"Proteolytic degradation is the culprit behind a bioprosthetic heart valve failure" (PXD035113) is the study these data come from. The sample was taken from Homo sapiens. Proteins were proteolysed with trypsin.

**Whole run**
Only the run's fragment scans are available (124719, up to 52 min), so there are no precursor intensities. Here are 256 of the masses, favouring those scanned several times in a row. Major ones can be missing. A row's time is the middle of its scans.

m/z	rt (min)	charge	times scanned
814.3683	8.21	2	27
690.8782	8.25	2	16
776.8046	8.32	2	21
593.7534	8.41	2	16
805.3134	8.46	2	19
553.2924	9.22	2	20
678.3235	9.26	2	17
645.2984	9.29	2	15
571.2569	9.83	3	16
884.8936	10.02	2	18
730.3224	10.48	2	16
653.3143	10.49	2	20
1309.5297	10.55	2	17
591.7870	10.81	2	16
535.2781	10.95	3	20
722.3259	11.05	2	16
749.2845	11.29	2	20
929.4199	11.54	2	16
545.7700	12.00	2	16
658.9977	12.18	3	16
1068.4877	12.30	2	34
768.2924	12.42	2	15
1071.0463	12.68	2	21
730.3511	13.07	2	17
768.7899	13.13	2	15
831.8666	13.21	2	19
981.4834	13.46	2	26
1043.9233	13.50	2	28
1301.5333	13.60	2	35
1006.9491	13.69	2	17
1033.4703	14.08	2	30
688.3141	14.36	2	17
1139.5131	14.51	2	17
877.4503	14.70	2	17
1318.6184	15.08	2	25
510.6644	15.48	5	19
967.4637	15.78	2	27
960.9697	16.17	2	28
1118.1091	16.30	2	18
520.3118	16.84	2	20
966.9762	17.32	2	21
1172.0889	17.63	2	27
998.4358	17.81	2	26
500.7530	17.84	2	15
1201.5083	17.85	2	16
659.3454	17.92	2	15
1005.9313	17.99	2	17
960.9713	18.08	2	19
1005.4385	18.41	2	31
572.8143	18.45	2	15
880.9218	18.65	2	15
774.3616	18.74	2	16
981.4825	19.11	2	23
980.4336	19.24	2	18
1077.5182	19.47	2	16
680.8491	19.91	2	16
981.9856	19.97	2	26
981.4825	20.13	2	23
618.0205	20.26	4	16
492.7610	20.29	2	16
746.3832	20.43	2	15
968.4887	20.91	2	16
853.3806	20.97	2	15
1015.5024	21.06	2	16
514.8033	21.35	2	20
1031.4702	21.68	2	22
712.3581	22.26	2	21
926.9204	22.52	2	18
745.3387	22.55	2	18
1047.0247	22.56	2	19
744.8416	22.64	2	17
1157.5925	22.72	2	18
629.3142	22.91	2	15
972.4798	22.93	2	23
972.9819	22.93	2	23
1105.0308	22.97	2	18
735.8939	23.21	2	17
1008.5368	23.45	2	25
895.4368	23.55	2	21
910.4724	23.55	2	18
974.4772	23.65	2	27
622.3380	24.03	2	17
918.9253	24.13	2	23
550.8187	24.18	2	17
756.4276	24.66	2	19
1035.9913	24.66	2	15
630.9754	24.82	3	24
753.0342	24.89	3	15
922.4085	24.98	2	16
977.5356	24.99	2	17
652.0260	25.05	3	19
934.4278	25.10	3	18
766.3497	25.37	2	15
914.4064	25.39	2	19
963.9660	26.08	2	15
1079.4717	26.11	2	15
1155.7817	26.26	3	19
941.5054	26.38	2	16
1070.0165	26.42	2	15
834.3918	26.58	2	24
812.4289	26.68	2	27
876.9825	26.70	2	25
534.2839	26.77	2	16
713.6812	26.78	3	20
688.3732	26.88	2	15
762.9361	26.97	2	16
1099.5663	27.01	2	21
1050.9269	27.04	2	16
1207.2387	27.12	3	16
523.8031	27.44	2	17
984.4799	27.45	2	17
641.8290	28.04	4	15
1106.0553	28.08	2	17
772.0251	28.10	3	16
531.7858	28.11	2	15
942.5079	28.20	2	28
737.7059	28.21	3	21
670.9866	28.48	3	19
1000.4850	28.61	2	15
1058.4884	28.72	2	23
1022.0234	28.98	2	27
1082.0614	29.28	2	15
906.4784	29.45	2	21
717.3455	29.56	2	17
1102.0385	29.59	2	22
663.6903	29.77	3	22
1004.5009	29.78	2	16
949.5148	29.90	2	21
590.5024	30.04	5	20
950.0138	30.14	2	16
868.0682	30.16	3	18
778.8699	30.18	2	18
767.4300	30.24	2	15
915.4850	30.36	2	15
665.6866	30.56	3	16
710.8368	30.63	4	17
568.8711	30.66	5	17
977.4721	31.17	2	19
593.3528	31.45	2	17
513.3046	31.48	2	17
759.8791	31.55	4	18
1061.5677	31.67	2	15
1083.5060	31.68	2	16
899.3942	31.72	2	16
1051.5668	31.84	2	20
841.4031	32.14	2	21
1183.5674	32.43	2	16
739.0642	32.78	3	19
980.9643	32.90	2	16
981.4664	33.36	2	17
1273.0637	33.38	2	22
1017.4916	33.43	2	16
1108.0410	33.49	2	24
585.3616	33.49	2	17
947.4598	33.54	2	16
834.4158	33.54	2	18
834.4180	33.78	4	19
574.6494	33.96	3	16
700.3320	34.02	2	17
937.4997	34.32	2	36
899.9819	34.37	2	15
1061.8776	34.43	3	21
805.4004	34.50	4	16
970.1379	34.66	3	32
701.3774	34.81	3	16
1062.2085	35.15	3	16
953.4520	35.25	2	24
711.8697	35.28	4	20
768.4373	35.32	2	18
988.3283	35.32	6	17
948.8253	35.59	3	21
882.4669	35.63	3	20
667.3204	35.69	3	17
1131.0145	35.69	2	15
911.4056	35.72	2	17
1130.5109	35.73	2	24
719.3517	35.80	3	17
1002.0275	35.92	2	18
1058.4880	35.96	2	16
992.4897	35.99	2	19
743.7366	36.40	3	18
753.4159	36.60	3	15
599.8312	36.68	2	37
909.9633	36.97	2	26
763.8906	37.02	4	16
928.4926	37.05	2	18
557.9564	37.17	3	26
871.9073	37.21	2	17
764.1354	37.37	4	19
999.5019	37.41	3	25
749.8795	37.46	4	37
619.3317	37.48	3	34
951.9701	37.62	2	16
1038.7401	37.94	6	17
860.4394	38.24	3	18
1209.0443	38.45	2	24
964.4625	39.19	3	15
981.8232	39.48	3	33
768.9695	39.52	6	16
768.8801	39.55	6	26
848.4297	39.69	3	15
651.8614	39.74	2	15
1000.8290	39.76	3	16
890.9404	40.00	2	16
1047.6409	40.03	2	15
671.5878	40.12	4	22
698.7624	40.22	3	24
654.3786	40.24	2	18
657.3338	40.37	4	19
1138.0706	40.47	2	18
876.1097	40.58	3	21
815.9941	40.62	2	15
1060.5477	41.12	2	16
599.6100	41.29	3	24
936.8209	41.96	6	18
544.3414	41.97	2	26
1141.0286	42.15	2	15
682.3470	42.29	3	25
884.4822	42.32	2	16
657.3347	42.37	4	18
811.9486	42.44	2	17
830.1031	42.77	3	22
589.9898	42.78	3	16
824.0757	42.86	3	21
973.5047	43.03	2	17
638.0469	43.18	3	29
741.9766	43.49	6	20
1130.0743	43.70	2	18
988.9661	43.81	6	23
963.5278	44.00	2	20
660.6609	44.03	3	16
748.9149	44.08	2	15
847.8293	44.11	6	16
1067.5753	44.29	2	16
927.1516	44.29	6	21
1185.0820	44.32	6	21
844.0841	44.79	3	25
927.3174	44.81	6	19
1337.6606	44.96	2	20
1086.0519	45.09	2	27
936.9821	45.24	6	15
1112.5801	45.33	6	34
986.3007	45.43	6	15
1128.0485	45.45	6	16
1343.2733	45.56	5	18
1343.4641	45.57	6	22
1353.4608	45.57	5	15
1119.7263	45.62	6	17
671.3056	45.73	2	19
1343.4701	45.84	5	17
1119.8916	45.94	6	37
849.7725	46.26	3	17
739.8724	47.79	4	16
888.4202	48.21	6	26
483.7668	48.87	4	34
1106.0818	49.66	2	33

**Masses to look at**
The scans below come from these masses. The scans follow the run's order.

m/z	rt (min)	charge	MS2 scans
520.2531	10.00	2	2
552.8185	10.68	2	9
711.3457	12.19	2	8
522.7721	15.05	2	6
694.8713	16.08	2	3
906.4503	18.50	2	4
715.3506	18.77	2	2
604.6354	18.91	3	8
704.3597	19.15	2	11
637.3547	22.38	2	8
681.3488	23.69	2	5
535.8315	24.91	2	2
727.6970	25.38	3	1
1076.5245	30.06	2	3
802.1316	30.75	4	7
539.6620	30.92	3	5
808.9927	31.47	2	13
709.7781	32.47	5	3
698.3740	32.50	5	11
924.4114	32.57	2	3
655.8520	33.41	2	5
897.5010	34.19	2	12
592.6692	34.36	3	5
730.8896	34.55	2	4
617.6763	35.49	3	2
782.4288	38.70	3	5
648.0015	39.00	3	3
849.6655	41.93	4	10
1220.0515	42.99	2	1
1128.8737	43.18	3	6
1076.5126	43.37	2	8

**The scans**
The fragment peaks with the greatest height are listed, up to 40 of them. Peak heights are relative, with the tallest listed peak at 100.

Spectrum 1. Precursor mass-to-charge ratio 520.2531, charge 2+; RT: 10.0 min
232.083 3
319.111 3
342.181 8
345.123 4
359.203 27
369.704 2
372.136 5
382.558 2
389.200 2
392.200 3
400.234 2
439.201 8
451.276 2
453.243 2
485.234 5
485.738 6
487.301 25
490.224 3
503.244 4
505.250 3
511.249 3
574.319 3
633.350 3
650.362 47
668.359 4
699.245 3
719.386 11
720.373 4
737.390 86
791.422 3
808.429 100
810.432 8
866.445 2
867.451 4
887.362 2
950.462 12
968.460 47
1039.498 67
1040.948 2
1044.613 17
Peptide: AC[Carbamidomethyl]ASYKPSR
Reliability: 0.99
Peak identities:
359.203 y3
372.136 b4-H2O
487.301 y4
511.249 precursor-H2O++
650.362 y5
719.386 y6-H2O
720.373 y6-NH3
737.390 y6
808.429 y7
968.460 y8
1039.498 precursor

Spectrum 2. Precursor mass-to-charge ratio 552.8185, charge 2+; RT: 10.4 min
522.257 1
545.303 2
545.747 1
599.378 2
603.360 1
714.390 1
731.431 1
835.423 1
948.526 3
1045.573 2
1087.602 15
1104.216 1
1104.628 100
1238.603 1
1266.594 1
Peptide: RLAVYQAGAR
Reliability: 0.90
Peak identities:
603.360 b5
714.390 b6-NH3
731.431 b6
948.526 y9
1104.628 precursor

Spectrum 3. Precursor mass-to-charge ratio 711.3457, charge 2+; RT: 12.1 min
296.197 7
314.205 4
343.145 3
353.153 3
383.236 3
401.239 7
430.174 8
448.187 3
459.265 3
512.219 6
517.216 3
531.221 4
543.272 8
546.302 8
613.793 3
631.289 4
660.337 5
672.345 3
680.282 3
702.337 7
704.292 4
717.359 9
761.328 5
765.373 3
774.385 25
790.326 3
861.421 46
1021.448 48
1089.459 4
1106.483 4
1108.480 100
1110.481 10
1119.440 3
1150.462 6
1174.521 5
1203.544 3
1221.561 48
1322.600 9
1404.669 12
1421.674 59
Peptide: LSC[Carbamidomethyl]SVLNSSPAMR
Reliability: 0.85
Peak identities:
343.145 b3-H2O
430.174 b4-H2O
448.187 b4
543.272 y5-H2O
631.289 y6-NH3
660.337 b6
702.337 precursor-H2O++
774.385 b7
861.421 b8
1203.544 y11-H2O
1221.561 y11

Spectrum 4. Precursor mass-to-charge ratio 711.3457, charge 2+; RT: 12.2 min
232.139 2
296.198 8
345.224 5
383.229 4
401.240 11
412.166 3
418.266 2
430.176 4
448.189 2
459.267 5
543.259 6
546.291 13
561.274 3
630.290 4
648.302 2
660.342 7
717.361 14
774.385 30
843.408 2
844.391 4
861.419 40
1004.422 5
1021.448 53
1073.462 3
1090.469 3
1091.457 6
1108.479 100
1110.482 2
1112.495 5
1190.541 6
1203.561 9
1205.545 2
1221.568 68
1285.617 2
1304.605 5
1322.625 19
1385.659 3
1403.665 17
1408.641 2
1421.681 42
The same precursor as scan 3 and at about the same time. Recurring here: scan 3's b4, b6, b7, b8 and y11.
Peptide: LSC[Carbamidomethyl]SVLNSSPAMR
Reliability: 0.80
Alternatives: LSC[Carbamidomethyl]SLVNSSPAMR (confidence 0.05)
Peak identities, assuming the first:
430.176 b4-H2O
448.189 b4
660.342 b6
774.385 b7
843.408 b8-H2O
844.391 b8-NH3
861.419 b8
1203.561 y11-H2O
1221.568 y11

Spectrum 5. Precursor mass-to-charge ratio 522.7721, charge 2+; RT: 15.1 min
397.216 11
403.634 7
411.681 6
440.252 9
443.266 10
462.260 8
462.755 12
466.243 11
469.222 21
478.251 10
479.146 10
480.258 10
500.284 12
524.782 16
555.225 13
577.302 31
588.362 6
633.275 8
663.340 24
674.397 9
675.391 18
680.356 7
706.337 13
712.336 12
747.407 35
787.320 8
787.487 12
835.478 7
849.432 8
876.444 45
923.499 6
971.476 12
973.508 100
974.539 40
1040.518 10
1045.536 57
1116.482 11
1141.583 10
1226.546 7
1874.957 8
Peptide: APEGLTTMPK
Reliability: 0.80
Peak identities:
478.251 y9-H2O++
577.302 y5
747.407 y7
876.444 y8
973.508 y9

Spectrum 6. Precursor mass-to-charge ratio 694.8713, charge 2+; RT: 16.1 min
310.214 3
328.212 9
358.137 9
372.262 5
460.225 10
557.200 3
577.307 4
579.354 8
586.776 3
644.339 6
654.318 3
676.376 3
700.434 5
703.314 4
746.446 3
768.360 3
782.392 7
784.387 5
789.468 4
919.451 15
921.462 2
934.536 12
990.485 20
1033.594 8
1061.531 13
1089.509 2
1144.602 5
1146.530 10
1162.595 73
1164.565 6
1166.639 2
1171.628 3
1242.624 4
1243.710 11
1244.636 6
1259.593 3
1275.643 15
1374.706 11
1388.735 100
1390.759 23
Peptide: ILTAAHC[Carbamidomethyl]LYQAK
Reliability: 0.99
Peak identities:
310.214 b3-H2O
460.225 y7++
782.392 y6
919.451 y7
990.485 y8
1061.531 y9
1242.624 b11
1275.643 y11
1388.735 precursor

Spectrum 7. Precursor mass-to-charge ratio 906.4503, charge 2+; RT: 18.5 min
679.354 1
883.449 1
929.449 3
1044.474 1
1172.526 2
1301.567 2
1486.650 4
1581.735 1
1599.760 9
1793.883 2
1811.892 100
Peptide: IVLGQEQDSYGGKFDR
Reliability: 0.90
Peak identities:
679.354 y6
883.449 b8
929.449 y8
1044.474 y9
1172.526 y10
1301.567 y11
1486.650 y13
1581.735 y14-H2O
1599.760 y14
1811.892 precursor

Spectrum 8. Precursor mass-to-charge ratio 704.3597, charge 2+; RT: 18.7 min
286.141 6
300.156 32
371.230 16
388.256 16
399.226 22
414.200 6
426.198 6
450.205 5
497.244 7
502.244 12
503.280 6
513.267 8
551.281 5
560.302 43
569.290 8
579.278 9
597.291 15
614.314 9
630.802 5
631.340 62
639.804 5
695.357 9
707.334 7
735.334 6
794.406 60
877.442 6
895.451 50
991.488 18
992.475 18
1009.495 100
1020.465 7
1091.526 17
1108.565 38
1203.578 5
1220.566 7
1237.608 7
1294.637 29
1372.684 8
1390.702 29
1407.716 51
Peptide: LGEVNTYAGDLQK
Reliability: 0.99
Peak identities:
286.141 GEV internal
300.156 b3
371.230 y3-NH3
388.256 y3
399.226 b4
414.200 GDLQ internal
503.280 y4
513.267 b5
560.302 y5
597.291 b6-NH3
614.314 b6
631.340 y6
695.357 precursor-H2O++
794.406 y7
877.442 y8-H2O
895.451 y8
991.488 y9-H2O
992.475 y9-NH3
1009.495 y9
1020.465 b10
1108.565 y10
1237.608 y11
1294.637 y12
1407.716 precursor

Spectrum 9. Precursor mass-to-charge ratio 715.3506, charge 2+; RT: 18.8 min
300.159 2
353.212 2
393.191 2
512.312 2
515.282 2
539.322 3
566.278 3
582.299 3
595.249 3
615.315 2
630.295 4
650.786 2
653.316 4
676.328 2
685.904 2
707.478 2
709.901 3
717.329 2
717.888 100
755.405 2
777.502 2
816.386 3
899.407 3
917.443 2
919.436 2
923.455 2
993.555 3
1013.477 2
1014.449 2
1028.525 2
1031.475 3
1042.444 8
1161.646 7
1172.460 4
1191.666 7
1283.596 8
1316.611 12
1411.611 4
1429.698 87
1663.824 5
Against scan 8, the neutral mass is about 21.98 Da heavier. Shared peaks include scan 8's b3. Shifted by that mass: scan 8's b10 to 1042.444, y6 to 653.316, y7 to 816.386, y8 to 917.443, y9 to 1031.475.
Peptide: LGEVNTYAGDLQK, carrying a sodium ion in place of a proton (+21.982 Da) at an undetermined site
Reliability: 0.90
Peak identities:
300.159 b3
630.295 y11++
653.316 y6
816.386 y7
899.407 y8-H2O
917.443 y8
1013.477 y9-H2O
1014.449 y9-NH3
1031.475 y9
1042.444 b10
1283.596 b12
1316.611 y12
1429.698 precursor

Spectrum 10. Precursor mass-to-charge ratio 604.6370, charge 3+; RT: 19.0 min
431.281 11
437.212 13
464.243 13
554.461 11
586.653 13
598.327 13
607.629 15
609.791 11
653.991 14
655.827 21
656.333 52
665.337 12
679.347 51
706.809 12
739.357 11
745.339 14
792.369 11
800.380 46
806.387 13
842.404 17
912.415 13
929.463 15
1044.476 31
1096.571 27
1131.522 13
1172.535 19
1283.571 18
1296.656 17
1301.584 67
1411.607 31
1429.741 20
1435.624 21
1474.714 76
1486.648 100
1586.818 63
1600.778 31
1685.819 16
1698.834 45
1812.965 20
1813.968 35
Same neutral mass as scan 7, at another charge and at about the same time. The peaks in common include that scan's y6, y8, y9, y10, y11 and y13.
Peptide: IVLGQEQDSYGGKFDR
Reliability: 0.99
Peak identities:
437.212 y3
679.347 y6
706.809 y12-NH3++
800.380 y14++
842.404 y7
912.415 y8-NH3
929.463 y8
1044.476 y9
1172.535 y10
1283.571 y11-H2O
1301.584 y11
1411.607 y12-H2O
1486.648 y13
1698.834 y15

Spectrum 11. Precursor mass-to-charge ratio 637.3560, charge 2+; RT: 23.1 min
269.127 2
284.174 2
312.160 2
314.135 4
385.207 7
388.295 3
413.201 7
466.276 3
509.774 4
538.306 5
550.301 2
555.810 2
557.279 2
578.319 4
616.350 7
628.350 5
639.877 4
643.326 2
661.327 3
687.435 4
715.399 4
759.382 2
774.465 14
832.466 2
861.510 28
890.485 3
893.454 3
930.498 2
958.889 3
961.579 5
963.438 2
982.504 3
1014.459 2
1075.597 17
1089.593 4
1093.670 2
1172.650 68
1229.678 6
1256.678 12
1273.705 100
Peptide: TPDVSSALDKLK
Reliability: 0.99
Peak identities:
314.135 b3
385.207 a4
388.295 y3
413.201 b4
538.306 y10++
578.319 y11-NH3++
628.350 precursor-H2O++
687.435 y6
774.465 y7
861.510 y8
1075.597 y10
1172.650 y11
1273.705 precursor

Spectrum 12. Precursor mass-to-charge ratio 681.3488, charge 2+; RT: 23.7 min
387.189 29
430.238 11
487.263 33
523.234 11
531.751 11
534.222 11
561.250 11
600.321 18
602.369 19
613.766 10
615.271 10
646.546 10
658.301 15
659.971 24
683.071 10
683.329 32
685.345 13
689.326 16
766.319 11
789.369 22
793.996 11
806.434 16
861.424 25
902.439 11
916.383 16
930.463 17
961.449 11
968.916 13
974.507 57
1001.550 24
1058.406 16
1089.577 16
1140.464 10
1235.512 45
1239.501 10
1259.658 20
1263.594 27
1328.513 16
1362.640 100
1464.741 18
Peptide: no peptide assigned

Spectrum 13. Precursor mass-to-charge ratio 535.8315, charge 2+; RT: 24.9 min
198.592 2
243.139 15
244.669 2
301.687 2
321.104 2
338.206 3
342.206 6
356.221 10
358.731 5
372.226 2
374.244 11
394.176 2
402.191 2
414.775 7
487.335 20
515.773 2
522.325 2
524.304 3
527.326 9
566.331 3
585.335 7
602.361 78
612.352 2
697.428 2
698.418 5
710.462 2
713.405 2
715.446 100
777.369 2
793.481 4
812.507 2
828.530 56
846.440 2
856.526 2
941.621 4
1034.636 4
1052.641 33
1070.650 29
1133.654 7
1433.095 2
Peptide: ELLLDLAKR
Reliability: 0.98
Peak identities:
301.687 y5++
338.206 b3-H2O
356.221 b3
374.244 y3
414.775 y7++
487.335 y4
527.326 precursor-NH3++
585.335 y5-NH3
602.361 y5
697.428 y6-H2O
698.418 y6-NH3
715.446 y6
828.530 y7
941.621 y8
1070.650 precursor

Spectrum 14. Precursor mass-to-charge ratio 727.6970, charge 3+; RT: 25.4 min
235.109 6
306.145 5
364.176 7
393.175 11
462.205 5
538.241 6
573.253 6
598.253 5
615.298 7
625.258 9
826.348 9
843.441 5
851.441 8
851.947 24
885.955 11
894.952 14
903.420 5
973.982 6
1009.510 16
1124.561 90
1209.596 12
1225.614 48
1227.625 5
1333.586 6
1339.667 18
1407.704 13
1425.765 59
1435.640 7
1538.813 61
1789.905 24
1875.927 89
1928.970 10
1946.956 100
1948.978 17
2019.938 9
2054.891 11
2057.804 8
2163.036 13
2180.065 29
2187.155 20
Peptide: YAASSYLSLTPEQWKSH[Carbamidomethyl]R
Reliability: 0.15
Alternatives: YAASSYLSLTPEQWK[Carbamidomethyl]SHR (confidence 0.15); YAASSYLSLTPE[Carbamidomethyl]QWKSHR (confidence 0.05)
Peak identities, assuming the first:
235.109 b2
306.145 b3
393.175 b4
462.205 b5-H2O
625.258 b6-H2O
851.441 y13++
885.955 y14-H2O++
894.952 y14++
973.982 y16++
1009.510 y17++
1124.561 y8
1225.614 y9
1407.704 y11-H2O
1538.813 y12
1875.927 y15
1928.970 y16-H2O
1946.956 y16

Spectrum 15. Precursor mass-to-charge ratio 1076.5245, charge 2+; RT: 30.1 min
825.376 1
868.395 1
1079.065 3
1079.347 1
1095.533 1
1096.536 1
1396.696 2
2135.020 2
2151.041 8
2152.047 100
Peptide: YAASSYLSLTPEQWKS[Formyl]HR
Reliability: 0.20
Alternatives: YAASSYLSLTPEQWK[Formyl]SHR (confidence 0.15)
Peak identities, assuming the first:
825.376 b8-H2O
1095.533 y8
1096.536 y8 isotope
1396.696 y11
2152.047 precursor

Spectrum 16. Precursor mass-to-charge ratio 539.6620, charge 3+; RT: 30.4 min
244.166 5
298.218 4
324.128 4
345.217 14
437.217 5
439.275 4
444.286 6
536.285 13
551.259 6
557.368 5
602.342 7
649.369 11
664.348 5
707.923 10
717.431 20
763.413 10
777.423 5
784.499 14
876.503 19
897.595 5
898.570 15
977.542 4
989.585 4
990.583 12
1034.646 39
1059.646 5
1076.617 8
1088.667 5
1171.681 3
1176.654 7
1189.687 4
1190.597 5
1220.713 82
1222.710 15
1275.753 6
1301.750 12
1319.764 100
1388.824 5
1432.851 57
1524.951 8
Peptide: ALLVGEHLNIIVTPK
Reliability: 0.99
Peak identities:
244.166 y2
298.218 b3
345.217 y3
437.217 GEHL internal
444.286 y4
557.368 y5
602.342 y11-NH3++
707.923 y13-H2O++
784.499 y7
897.595 y8
1034.646 y9
1220.713 y11
1301.750 y12-H2O
1319.764 y12
1432.851 y13

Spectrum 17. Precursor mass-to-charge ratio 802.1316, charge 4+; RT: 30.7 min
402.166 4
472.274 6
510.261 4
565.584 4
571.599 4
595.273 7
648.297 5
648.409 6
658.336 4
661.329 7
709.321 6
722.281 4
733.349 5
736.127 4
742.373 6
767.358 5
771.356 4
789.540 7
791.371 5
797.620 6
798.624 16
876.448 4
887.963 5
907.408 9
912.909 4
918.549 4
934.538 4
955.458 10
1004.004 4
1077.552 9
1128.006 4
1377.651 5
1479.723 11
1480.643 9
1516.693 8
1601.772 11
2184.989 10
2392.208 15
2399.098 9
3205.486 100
Peptide: C[Carbamidomethyl]SPHLVLSALTSDNH[Carbamidomethyl]GATYAFSGTHYWR
Reliability: 0.30
Peak identities:
595.273 b5
661.329 y4
767.358 b21+++
771.356 y20+++
797.620 precursor-H2O++++
876.448 b8-H2O
912.909 y15++
1479.723 y26++
1516.693 y13
2399.098 y21
3205.486 precursor

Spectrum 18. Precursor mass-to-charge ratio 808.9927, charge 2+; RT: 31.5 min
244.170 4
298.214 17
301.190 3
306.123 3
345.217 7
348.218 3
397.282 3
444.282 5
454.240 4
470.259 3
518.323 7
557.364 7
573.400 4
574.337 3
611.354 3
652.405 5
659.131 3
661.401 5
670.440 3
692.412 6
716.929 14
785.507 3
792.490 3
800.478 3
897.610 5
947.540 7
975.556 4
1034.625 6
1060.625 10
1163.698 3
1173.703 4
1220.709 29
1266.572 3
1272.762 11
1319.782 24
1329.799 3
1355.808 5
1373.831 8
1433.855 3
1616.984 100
Same neutral mass as scan 16, in a different charge state. Recurring here: scan 16's b3, y2, y3, y4, y5, y9, y11 and y12.
Peptide: ALLVGEHLNIIVTPK
Reliability: 0.99
Peak identities:
244.170 y2
298.214 b3
345.217 y3
397.282 b4
444.282 y4
557.364 y5
670.440 y6
716.929 y13++
800.478 precursor-NH3++
947.540 b9
1034.625 y9
1060.625 b10
1163.698 y10
1173.703 b11
1220.709 y11
1272.762 b12
1319.782 y12
1355.808 b13-H2O
1373.831 b13
1616.984 precursor

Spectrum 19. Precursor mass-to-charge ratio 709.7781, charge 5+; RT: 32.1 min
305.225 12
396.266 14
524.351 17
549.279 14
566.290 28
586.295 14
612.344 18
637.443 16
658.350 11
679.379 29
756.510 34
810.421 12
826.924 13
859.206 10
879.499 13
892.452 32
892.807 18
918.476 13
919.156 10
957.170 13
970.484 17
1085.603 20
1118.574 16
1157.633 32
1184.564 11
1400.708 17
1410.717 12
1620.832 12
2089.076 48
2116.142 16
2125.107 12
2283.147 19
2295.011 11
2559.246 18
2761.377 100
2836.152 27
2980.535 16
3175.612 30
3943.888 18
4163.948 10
Peptide: LKKPVAFSDYIH[Carbamidomethyl]PVC[Carbamidomethyl]LPDRETAASLLQAGYK
Reliability: 0.25
Alternatives: LKKPVAFSD[Carbamidomethyl]YIHPVC[Carbamidomethyl]LPDRETAASLLQAGYK (confidence 0.05)
Peak identities, assuming the first:
566.290 y5
637.443 b6
679.379 y6
810.421 y15++
879.499 y8
918.476 b24+++
2089.076 y19
2283.147 y20
2761.377 y24
3175.612 y28

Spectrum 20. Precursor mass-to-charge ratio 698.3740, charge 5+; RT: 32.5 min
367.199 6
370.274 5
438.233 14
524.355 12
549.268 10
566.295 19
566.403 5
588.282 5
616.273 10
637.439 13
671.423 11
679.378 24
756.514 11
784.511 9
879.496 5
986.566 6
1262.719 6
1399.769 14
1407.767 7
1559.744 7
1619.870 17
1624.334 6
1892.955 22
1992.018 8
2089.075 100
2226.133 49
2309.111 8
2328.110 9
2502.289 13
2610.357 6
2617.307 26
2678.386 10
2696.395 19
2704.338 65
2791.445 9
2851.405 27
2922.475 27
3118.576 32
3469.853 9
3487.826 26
Peptide: LKKPVAFSDYIHPVC[Carbamidomethyl]LPDRETAASLLQAGYK
Reliability: 0.99
Peak identities:
367.199 y3
438.233 y4
549.268 y5-NH3
566.295 y5
566.403 b5
637.439 b6
679.378 y6
756.514 a7
784.511 b7
879.496 y8
986.566 b9
1262.719 b11
1399.769 b12
1407.767 y13
1892.955 y17
1992.018 y18
2089.075 y19
2226.133 y20
2502.289 y22
2617.307 y23
2678.386 b24-H2O
2696.395 b24
2704.338 y24
2791.445 b25-H2O
2851.405 y25
2922.475 y26
3118.576 y28
3487.826 precursor

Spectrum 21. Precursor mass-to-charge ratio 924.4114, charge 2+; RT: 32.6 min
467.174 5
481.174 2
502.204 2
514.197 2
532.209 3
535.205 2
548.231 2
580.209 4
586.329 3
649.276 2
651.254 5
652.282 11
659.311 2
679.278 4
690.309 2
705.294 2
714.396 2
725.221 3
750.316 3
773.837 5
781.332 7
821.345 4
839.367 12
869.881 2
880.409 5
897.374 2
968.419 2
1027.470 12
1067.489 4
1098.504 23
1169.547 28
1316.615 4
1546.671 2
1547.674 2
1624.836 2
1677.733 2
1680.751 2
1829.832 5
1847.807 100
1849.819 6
Peptide: AVMDDFAAFVEK[Carbamidomethyl]C[Carbamidomethyl]C[Carbamidomethyl]K
Reliability: 0.70
Peak identities:
467.174 y3
514.197 b5-H2O
532.209 b5
679.278 b6
750.316 b7
773.837 y12++
781.332 y5
821.345 b8
839.367 y13++
880.409 y6
968.419 b9
1027.470 y7
1067.489 b10
1098.504 y8
1169.547 y9
1316.615 y10
1546.671 y12
1547.674 y12 isotope
1677.733 y13
1847.807 precursor

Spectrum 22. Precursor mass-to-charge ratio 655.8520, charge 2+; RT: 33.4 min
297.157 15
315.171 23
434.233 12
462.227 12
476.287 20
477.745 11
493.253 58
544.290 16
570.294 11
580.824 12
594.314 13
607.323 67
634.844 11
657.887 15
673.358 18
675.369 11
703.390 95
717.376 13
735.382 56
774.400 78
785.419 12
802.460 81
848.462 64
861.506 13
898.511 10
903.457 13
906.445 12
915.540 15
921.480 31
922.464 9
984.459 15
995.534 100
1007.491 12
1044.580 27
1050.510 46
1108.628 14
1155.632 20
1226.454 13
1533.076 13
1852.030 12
Peptide: HNQLPLVIEFT
Reliability: 0.90
Peak identities:
493.253 b4
703.390 b6
802.460 b7
898.511 b8-NH3
915.540 b8
1044.580 b9
1155.632 y10-H2O

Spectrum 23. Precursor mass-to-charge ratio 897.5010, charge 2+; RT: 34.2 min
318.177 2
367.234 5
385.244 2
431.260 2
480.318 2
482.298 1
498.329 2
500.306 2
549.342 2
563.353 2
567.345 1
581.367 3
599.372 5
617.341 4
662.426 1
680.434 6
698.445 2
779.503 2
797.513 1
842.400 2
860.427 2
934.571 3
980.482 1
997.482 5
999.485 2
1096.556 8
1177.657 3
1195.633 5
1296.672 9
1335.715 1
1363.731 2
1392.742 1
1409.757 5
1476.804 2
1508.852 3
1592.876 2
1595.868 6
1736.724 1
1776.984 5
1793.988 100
Peptide: VVSVLTVVHQDWLNGK
Reliability: 0.99
Peak identities:
318.177 y3
367.234 b4-H2O
385.244 b4
431.260 y4
480.318 b5-H2O
498.329 b5
581.367 b6-H2O
599.372 b6
617.341 y5
680.434 b7-H2O
698.445 b7
779.503 b8-H2O
797.513 b8
860.427 y7
934.571 b9
997.482 y8
1096.556 y9
1177.657 b11
1195.633 y10
1296.672 y11
1363.731 b12
1392.742 y12-NH3
1409.757 y12
1476.804 b13
1595.868 y14
1793.988 precursor

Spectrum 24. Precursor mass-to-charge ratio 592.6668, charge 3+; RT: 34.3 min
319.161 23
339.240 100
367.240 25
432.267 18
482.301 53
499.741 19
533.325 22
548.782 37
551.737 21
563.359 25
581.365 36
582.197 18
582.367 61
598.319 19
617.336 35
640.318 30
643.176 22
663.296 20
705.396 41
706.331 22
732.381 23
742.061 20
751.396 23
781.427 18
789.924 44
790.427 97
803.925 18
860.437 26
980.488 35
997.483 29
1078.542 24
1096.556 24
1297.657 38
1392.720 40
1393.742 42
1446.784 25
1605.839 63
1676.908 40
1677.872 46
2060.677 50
Peptide: VVSVLT[Dehydrated]VVHQDWLNGK
Reliability: 0.20
Alternatives: VVS[Dehydrated]VLTVVHQDWLNGK (confidence 0.15)
Peak identities, assuming the first:
367.240 b4-H2O
548.782 y9++
563.359 b6-H2O
581.365 b6
598.319 y10++
617.336 y5
732.381 y6
860.437 y7
997.483 y8
1078.542 y9-H2O
1096.556 y9
1676.908 y15

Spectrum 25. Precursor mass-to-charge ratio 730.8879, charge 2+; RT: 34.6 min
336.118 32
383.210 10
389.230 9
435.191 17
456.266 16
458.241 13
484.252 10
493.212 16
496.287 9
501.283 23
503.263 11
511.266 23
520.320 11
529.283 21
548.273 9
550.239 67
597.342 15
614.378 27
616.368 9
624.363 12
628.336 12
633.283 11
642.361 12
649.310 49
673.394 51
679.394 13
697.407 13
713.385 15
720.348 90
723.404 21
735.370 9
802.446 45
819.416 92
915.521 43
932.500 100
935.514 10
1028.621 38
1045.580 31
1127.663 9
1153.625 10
Peptide: AGTWLLVAVGSAC[Carbamidomethyl]R
Reliability: 0.99
Peak identities:
458.241 y9-NH3++
501.283 a5
511.266 b5-H2O
529.283 b5
550.239 y5
642.361 b6
649.310 y6
720.348 y7
819.416 y8
932.500 y9
1045.580 y10

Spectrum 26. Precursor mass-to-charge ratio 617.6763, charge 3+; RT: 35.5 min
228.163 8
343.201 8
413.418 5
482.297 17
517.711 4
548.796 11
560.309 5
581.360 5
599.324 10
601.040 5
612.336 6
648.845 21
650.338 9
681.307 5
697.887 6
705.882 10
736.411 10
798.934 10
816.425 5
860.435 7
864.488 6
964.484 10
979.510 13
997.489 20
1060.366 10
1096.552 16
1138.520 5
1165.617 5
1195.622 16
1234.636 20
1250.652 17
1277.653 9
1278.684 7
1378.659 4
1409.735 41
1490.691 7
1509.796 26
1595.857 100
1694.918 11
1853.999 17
Compared with scan 23, this peptide measures about 57.02 Da heavier. Shared peaks include scan 23's y7, y8, y9, y10, y12 and y14.
Peptide: [Carbamidomethyl]-VVSVLTVVHQDWLNGK
Reliability: 0.85
Peak identities:
343.201 b3
648.845 y11++
860.435 y7
997.489 y8
1096.552 y9
1195.622 y10
1278.684 y11-H2O
1409.735 y12
1595.857 y14
1694.918 y15

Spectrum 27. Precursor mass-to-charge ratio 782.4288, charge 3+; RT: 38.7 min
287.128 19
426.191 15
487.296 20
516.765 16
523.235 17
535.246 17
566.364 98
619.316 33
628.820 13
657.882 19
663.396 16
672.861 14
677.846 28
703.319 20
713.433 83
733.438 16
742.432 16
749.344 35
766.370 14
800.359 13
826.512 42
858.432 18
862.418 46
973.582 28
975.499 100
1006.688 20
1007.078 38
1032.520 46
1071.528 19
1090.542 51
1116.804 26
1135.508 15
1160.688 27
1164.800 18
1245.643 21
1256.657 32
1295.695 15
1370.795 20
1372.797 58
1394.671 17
Peptide: PPC[Carbamidomethyl]PAPELLGGPSVFLFPPKPK
Reliability: 0.90
Peak identities:
487.296 y8++
523.235 b5
566.364 y5
713.433 y6
733.438 y14-H2O++
742.432 y14++
826.512 y7
862.418 b8
973.582 y8
975.499 b9
1032.520 b10
1071.528 b11-H2O
1370.795 y13

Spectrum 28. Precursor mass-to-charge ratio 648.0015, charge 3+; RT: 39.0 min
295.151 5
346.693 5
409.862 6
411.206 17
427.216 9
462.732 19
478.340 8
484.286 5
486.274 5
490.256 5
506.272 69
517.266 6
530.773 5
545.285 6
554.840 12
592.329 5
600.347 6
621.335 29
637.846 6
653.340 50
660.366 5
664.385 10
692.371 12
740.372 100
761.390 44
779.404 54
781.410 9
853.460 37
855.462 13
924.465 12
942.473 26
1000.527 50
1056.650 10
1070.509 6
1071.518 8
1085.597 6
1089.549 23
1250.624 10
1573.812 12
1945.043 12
Peptide: HVSSPLASYFLSFPYAR
Reliability: 0.99
Peak identities:
346.693 b7++
411.206 b4
462.732 b9-H2O++
506.272 y4
621.335 b6
653.340 y5
692.371 b7
740.372 y6
761.390 b8-H2O
779.404 b8
853.460 y7
924.465 b9-H2O
942.473 b9
1000.527 y8
1071.518 b10-H2O
1089.549 b10
1250.624 y10

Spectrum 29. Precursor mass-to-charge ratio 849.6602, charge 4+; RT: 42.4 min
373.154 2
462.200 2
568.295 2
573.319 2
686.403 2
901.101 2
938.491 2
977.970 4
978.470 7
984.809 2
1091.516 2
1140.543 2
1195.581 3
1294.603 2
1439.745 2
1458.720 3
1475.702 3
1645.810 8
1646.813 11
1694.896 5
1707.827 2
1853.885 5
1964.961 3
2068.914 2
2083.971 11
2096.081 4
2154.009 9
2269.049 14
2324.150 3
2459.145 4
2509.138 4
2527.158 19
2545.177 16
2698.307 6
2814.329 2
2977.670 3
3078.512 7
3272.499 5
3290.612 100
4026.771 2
Peptide: not identified

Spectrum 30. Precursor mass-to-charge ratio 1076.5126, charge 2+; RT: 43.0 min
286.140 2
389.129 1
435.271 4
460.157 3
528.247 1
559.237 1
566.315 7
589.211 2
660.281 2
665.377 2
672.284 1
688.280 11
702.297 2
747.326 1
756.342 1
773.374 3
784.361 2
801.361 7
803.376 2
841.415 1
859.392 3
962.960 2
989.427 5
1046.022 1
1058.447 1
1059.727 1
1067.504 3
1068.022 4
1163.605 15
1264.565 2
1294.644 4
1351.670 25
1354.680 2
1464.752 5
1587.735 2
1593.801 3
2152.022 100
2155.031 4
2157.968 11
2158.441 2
Peptide: VEGSDAEIGMSPWQVMLFR
Reliability: 0.99
Peak identities:
286.140 b3
389.129 EGSD internal
435.271 y3
559.237 b6
566.315 y4
660.281 a7
665.377 y5
688.280 b7
773.374 a8
801.361 b8
989.427 b10
1058.447 b11-H2O
1067.504 precursor-H2O++
1163.605 y9
1294.644 y10
1351.670 y11
1464.752 y12
1593.801 y13
2152.022 precursor

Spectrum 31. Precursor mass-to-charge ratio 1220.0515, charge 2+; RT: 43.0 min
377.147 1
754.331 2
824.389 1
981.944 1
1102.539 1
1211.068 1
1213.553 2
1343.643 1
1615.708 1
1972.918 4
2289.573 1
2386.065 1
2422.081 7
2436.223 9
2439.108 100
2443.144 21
Peptide: FSTMPFLFC[Carbamidomethyl]NINNVC[Carbamidomethyl]NFASR
Reliability: 0.60
Peak identities:
754.331 y6
824.389 b7
1211.068 precursor-H2O++
1615.708 y13
1972.918 y16
2439.108 precursor

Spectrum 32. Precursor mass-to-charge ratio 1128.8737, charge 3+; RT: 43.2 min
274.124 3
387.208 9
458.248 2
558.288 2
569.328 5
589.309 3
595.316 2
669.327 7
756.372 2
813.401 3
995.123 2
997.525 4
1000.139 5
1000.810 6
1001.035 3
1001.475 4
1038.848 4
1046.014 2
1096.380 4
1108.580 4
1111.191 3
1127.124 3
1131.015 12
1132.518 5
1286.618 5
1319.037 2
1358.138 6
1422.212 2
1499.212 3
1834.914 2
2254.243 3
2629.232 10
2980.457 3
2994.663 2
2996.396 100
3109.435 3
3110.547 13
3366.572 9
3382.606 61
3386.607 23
Peptide: C[Carbamidomethyl]LLPGQSGPLC[Carbamidomethyl]DALATYAAAC[Carbamidomethyl]QAAGATVHPWR selected as M+1
Reliability: 0.60
Peak identities:
274.124 b2
387.208 b3
458.248 y3
595.316 y4
669.327 b6
756.372 b7
813.401 b8
1358.138 y26++
1499.212 y29++
3110.547 y30

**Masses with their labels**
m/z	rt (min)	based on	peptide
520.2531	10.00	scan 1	AC[Carbamidomethyl]ASYKPSR
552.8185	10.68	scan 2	RLAVYQAGAR
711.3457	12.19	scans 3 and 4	LSC[Carbamidomethyl]SVLNSSPAMR
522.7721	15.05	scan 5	APEGLTTMPK (uncertain)
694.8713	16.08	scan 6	ILTAAHC[Carbamidomethyl]LYQAK
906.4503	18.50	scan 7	IVLGQEQDSYGGKFDR
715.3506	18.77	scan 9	LGEVNTYAGDLQK with a sodium ion in place of a proton (+21.982 Da) (unlocalised)
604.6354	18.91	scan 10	IVLGQEQDSYGGKFDR
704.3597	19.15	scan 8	LGEVNTYAGDLQK
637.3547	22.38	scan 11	TPDVSSALDKLK
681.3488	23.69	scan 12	unknown
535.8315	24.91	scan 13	ELLLDLAKR
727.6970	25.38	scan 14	YAASSYLSLTPEQWKSH[Carbamidomethyl]R (only a guess)
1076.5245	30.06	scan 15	YAASSYLSLTPEQWKS[Formyl]HR (only a guess)
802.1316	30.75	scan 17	C[Carbamidomethyl]SPHLVLSALTSDNH[Carbamidomethyl]GATYAFSGTHYWR (only a guess)
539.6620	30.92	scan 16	ALLVGEHLNIIVTPK
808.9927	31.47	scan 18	ALLVGEHLNIIVTPK
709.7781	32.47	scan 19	LKKPVAFSDYIH[Carbamidomethyl]PVC[Carbamidomethyl]LPDRETAASLLQAGYK (only a guess)
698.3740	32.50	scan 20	LKKPVAFSDYIHPVC[Carbamidomethyl]LPDRETAASLLQAGYK
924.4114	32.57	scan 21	AVMDDFAAFVEK[Carbamidomethyl]C[Carbamidomethyl]C[Carbamidomethyl]K (uncertain)
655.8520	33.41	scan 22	HNQLPLVIEFT
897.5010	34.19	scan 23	VVSVLTVVHQDWLNGK
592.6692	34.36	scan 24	VVSVLT[Dehydrated]VVHQDWLNGK (only a guess)
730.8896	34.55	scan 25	AGTWLLVAVGSAC[Carbamidomethyl]R
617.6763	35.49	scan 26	[Carbamidomethyl]-VVSVLTVVHQDWLNGK
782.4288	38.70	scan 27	PPC[Carbamidomethyl]PAPELLGGPSVFLFPPKPK
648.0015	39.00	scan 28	HVSSPLASYFLSFPYAR
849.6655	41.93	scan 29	unknown
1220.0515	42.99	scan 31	FSTMPFLFC[Carbamidomethyl]NINNVC[Carbamidomethyl]NFASR (uncertain)
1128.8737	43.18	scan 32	C[Carbamidomethyl]LLPGQSGPLC[Carbamidomethyl]DALATYAAAC[Carbamidomethyl]QAAGATVHPWR selected as M+1 (uncertain)
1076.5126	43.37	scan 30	VEGSDAEIGMSPWQVMLFR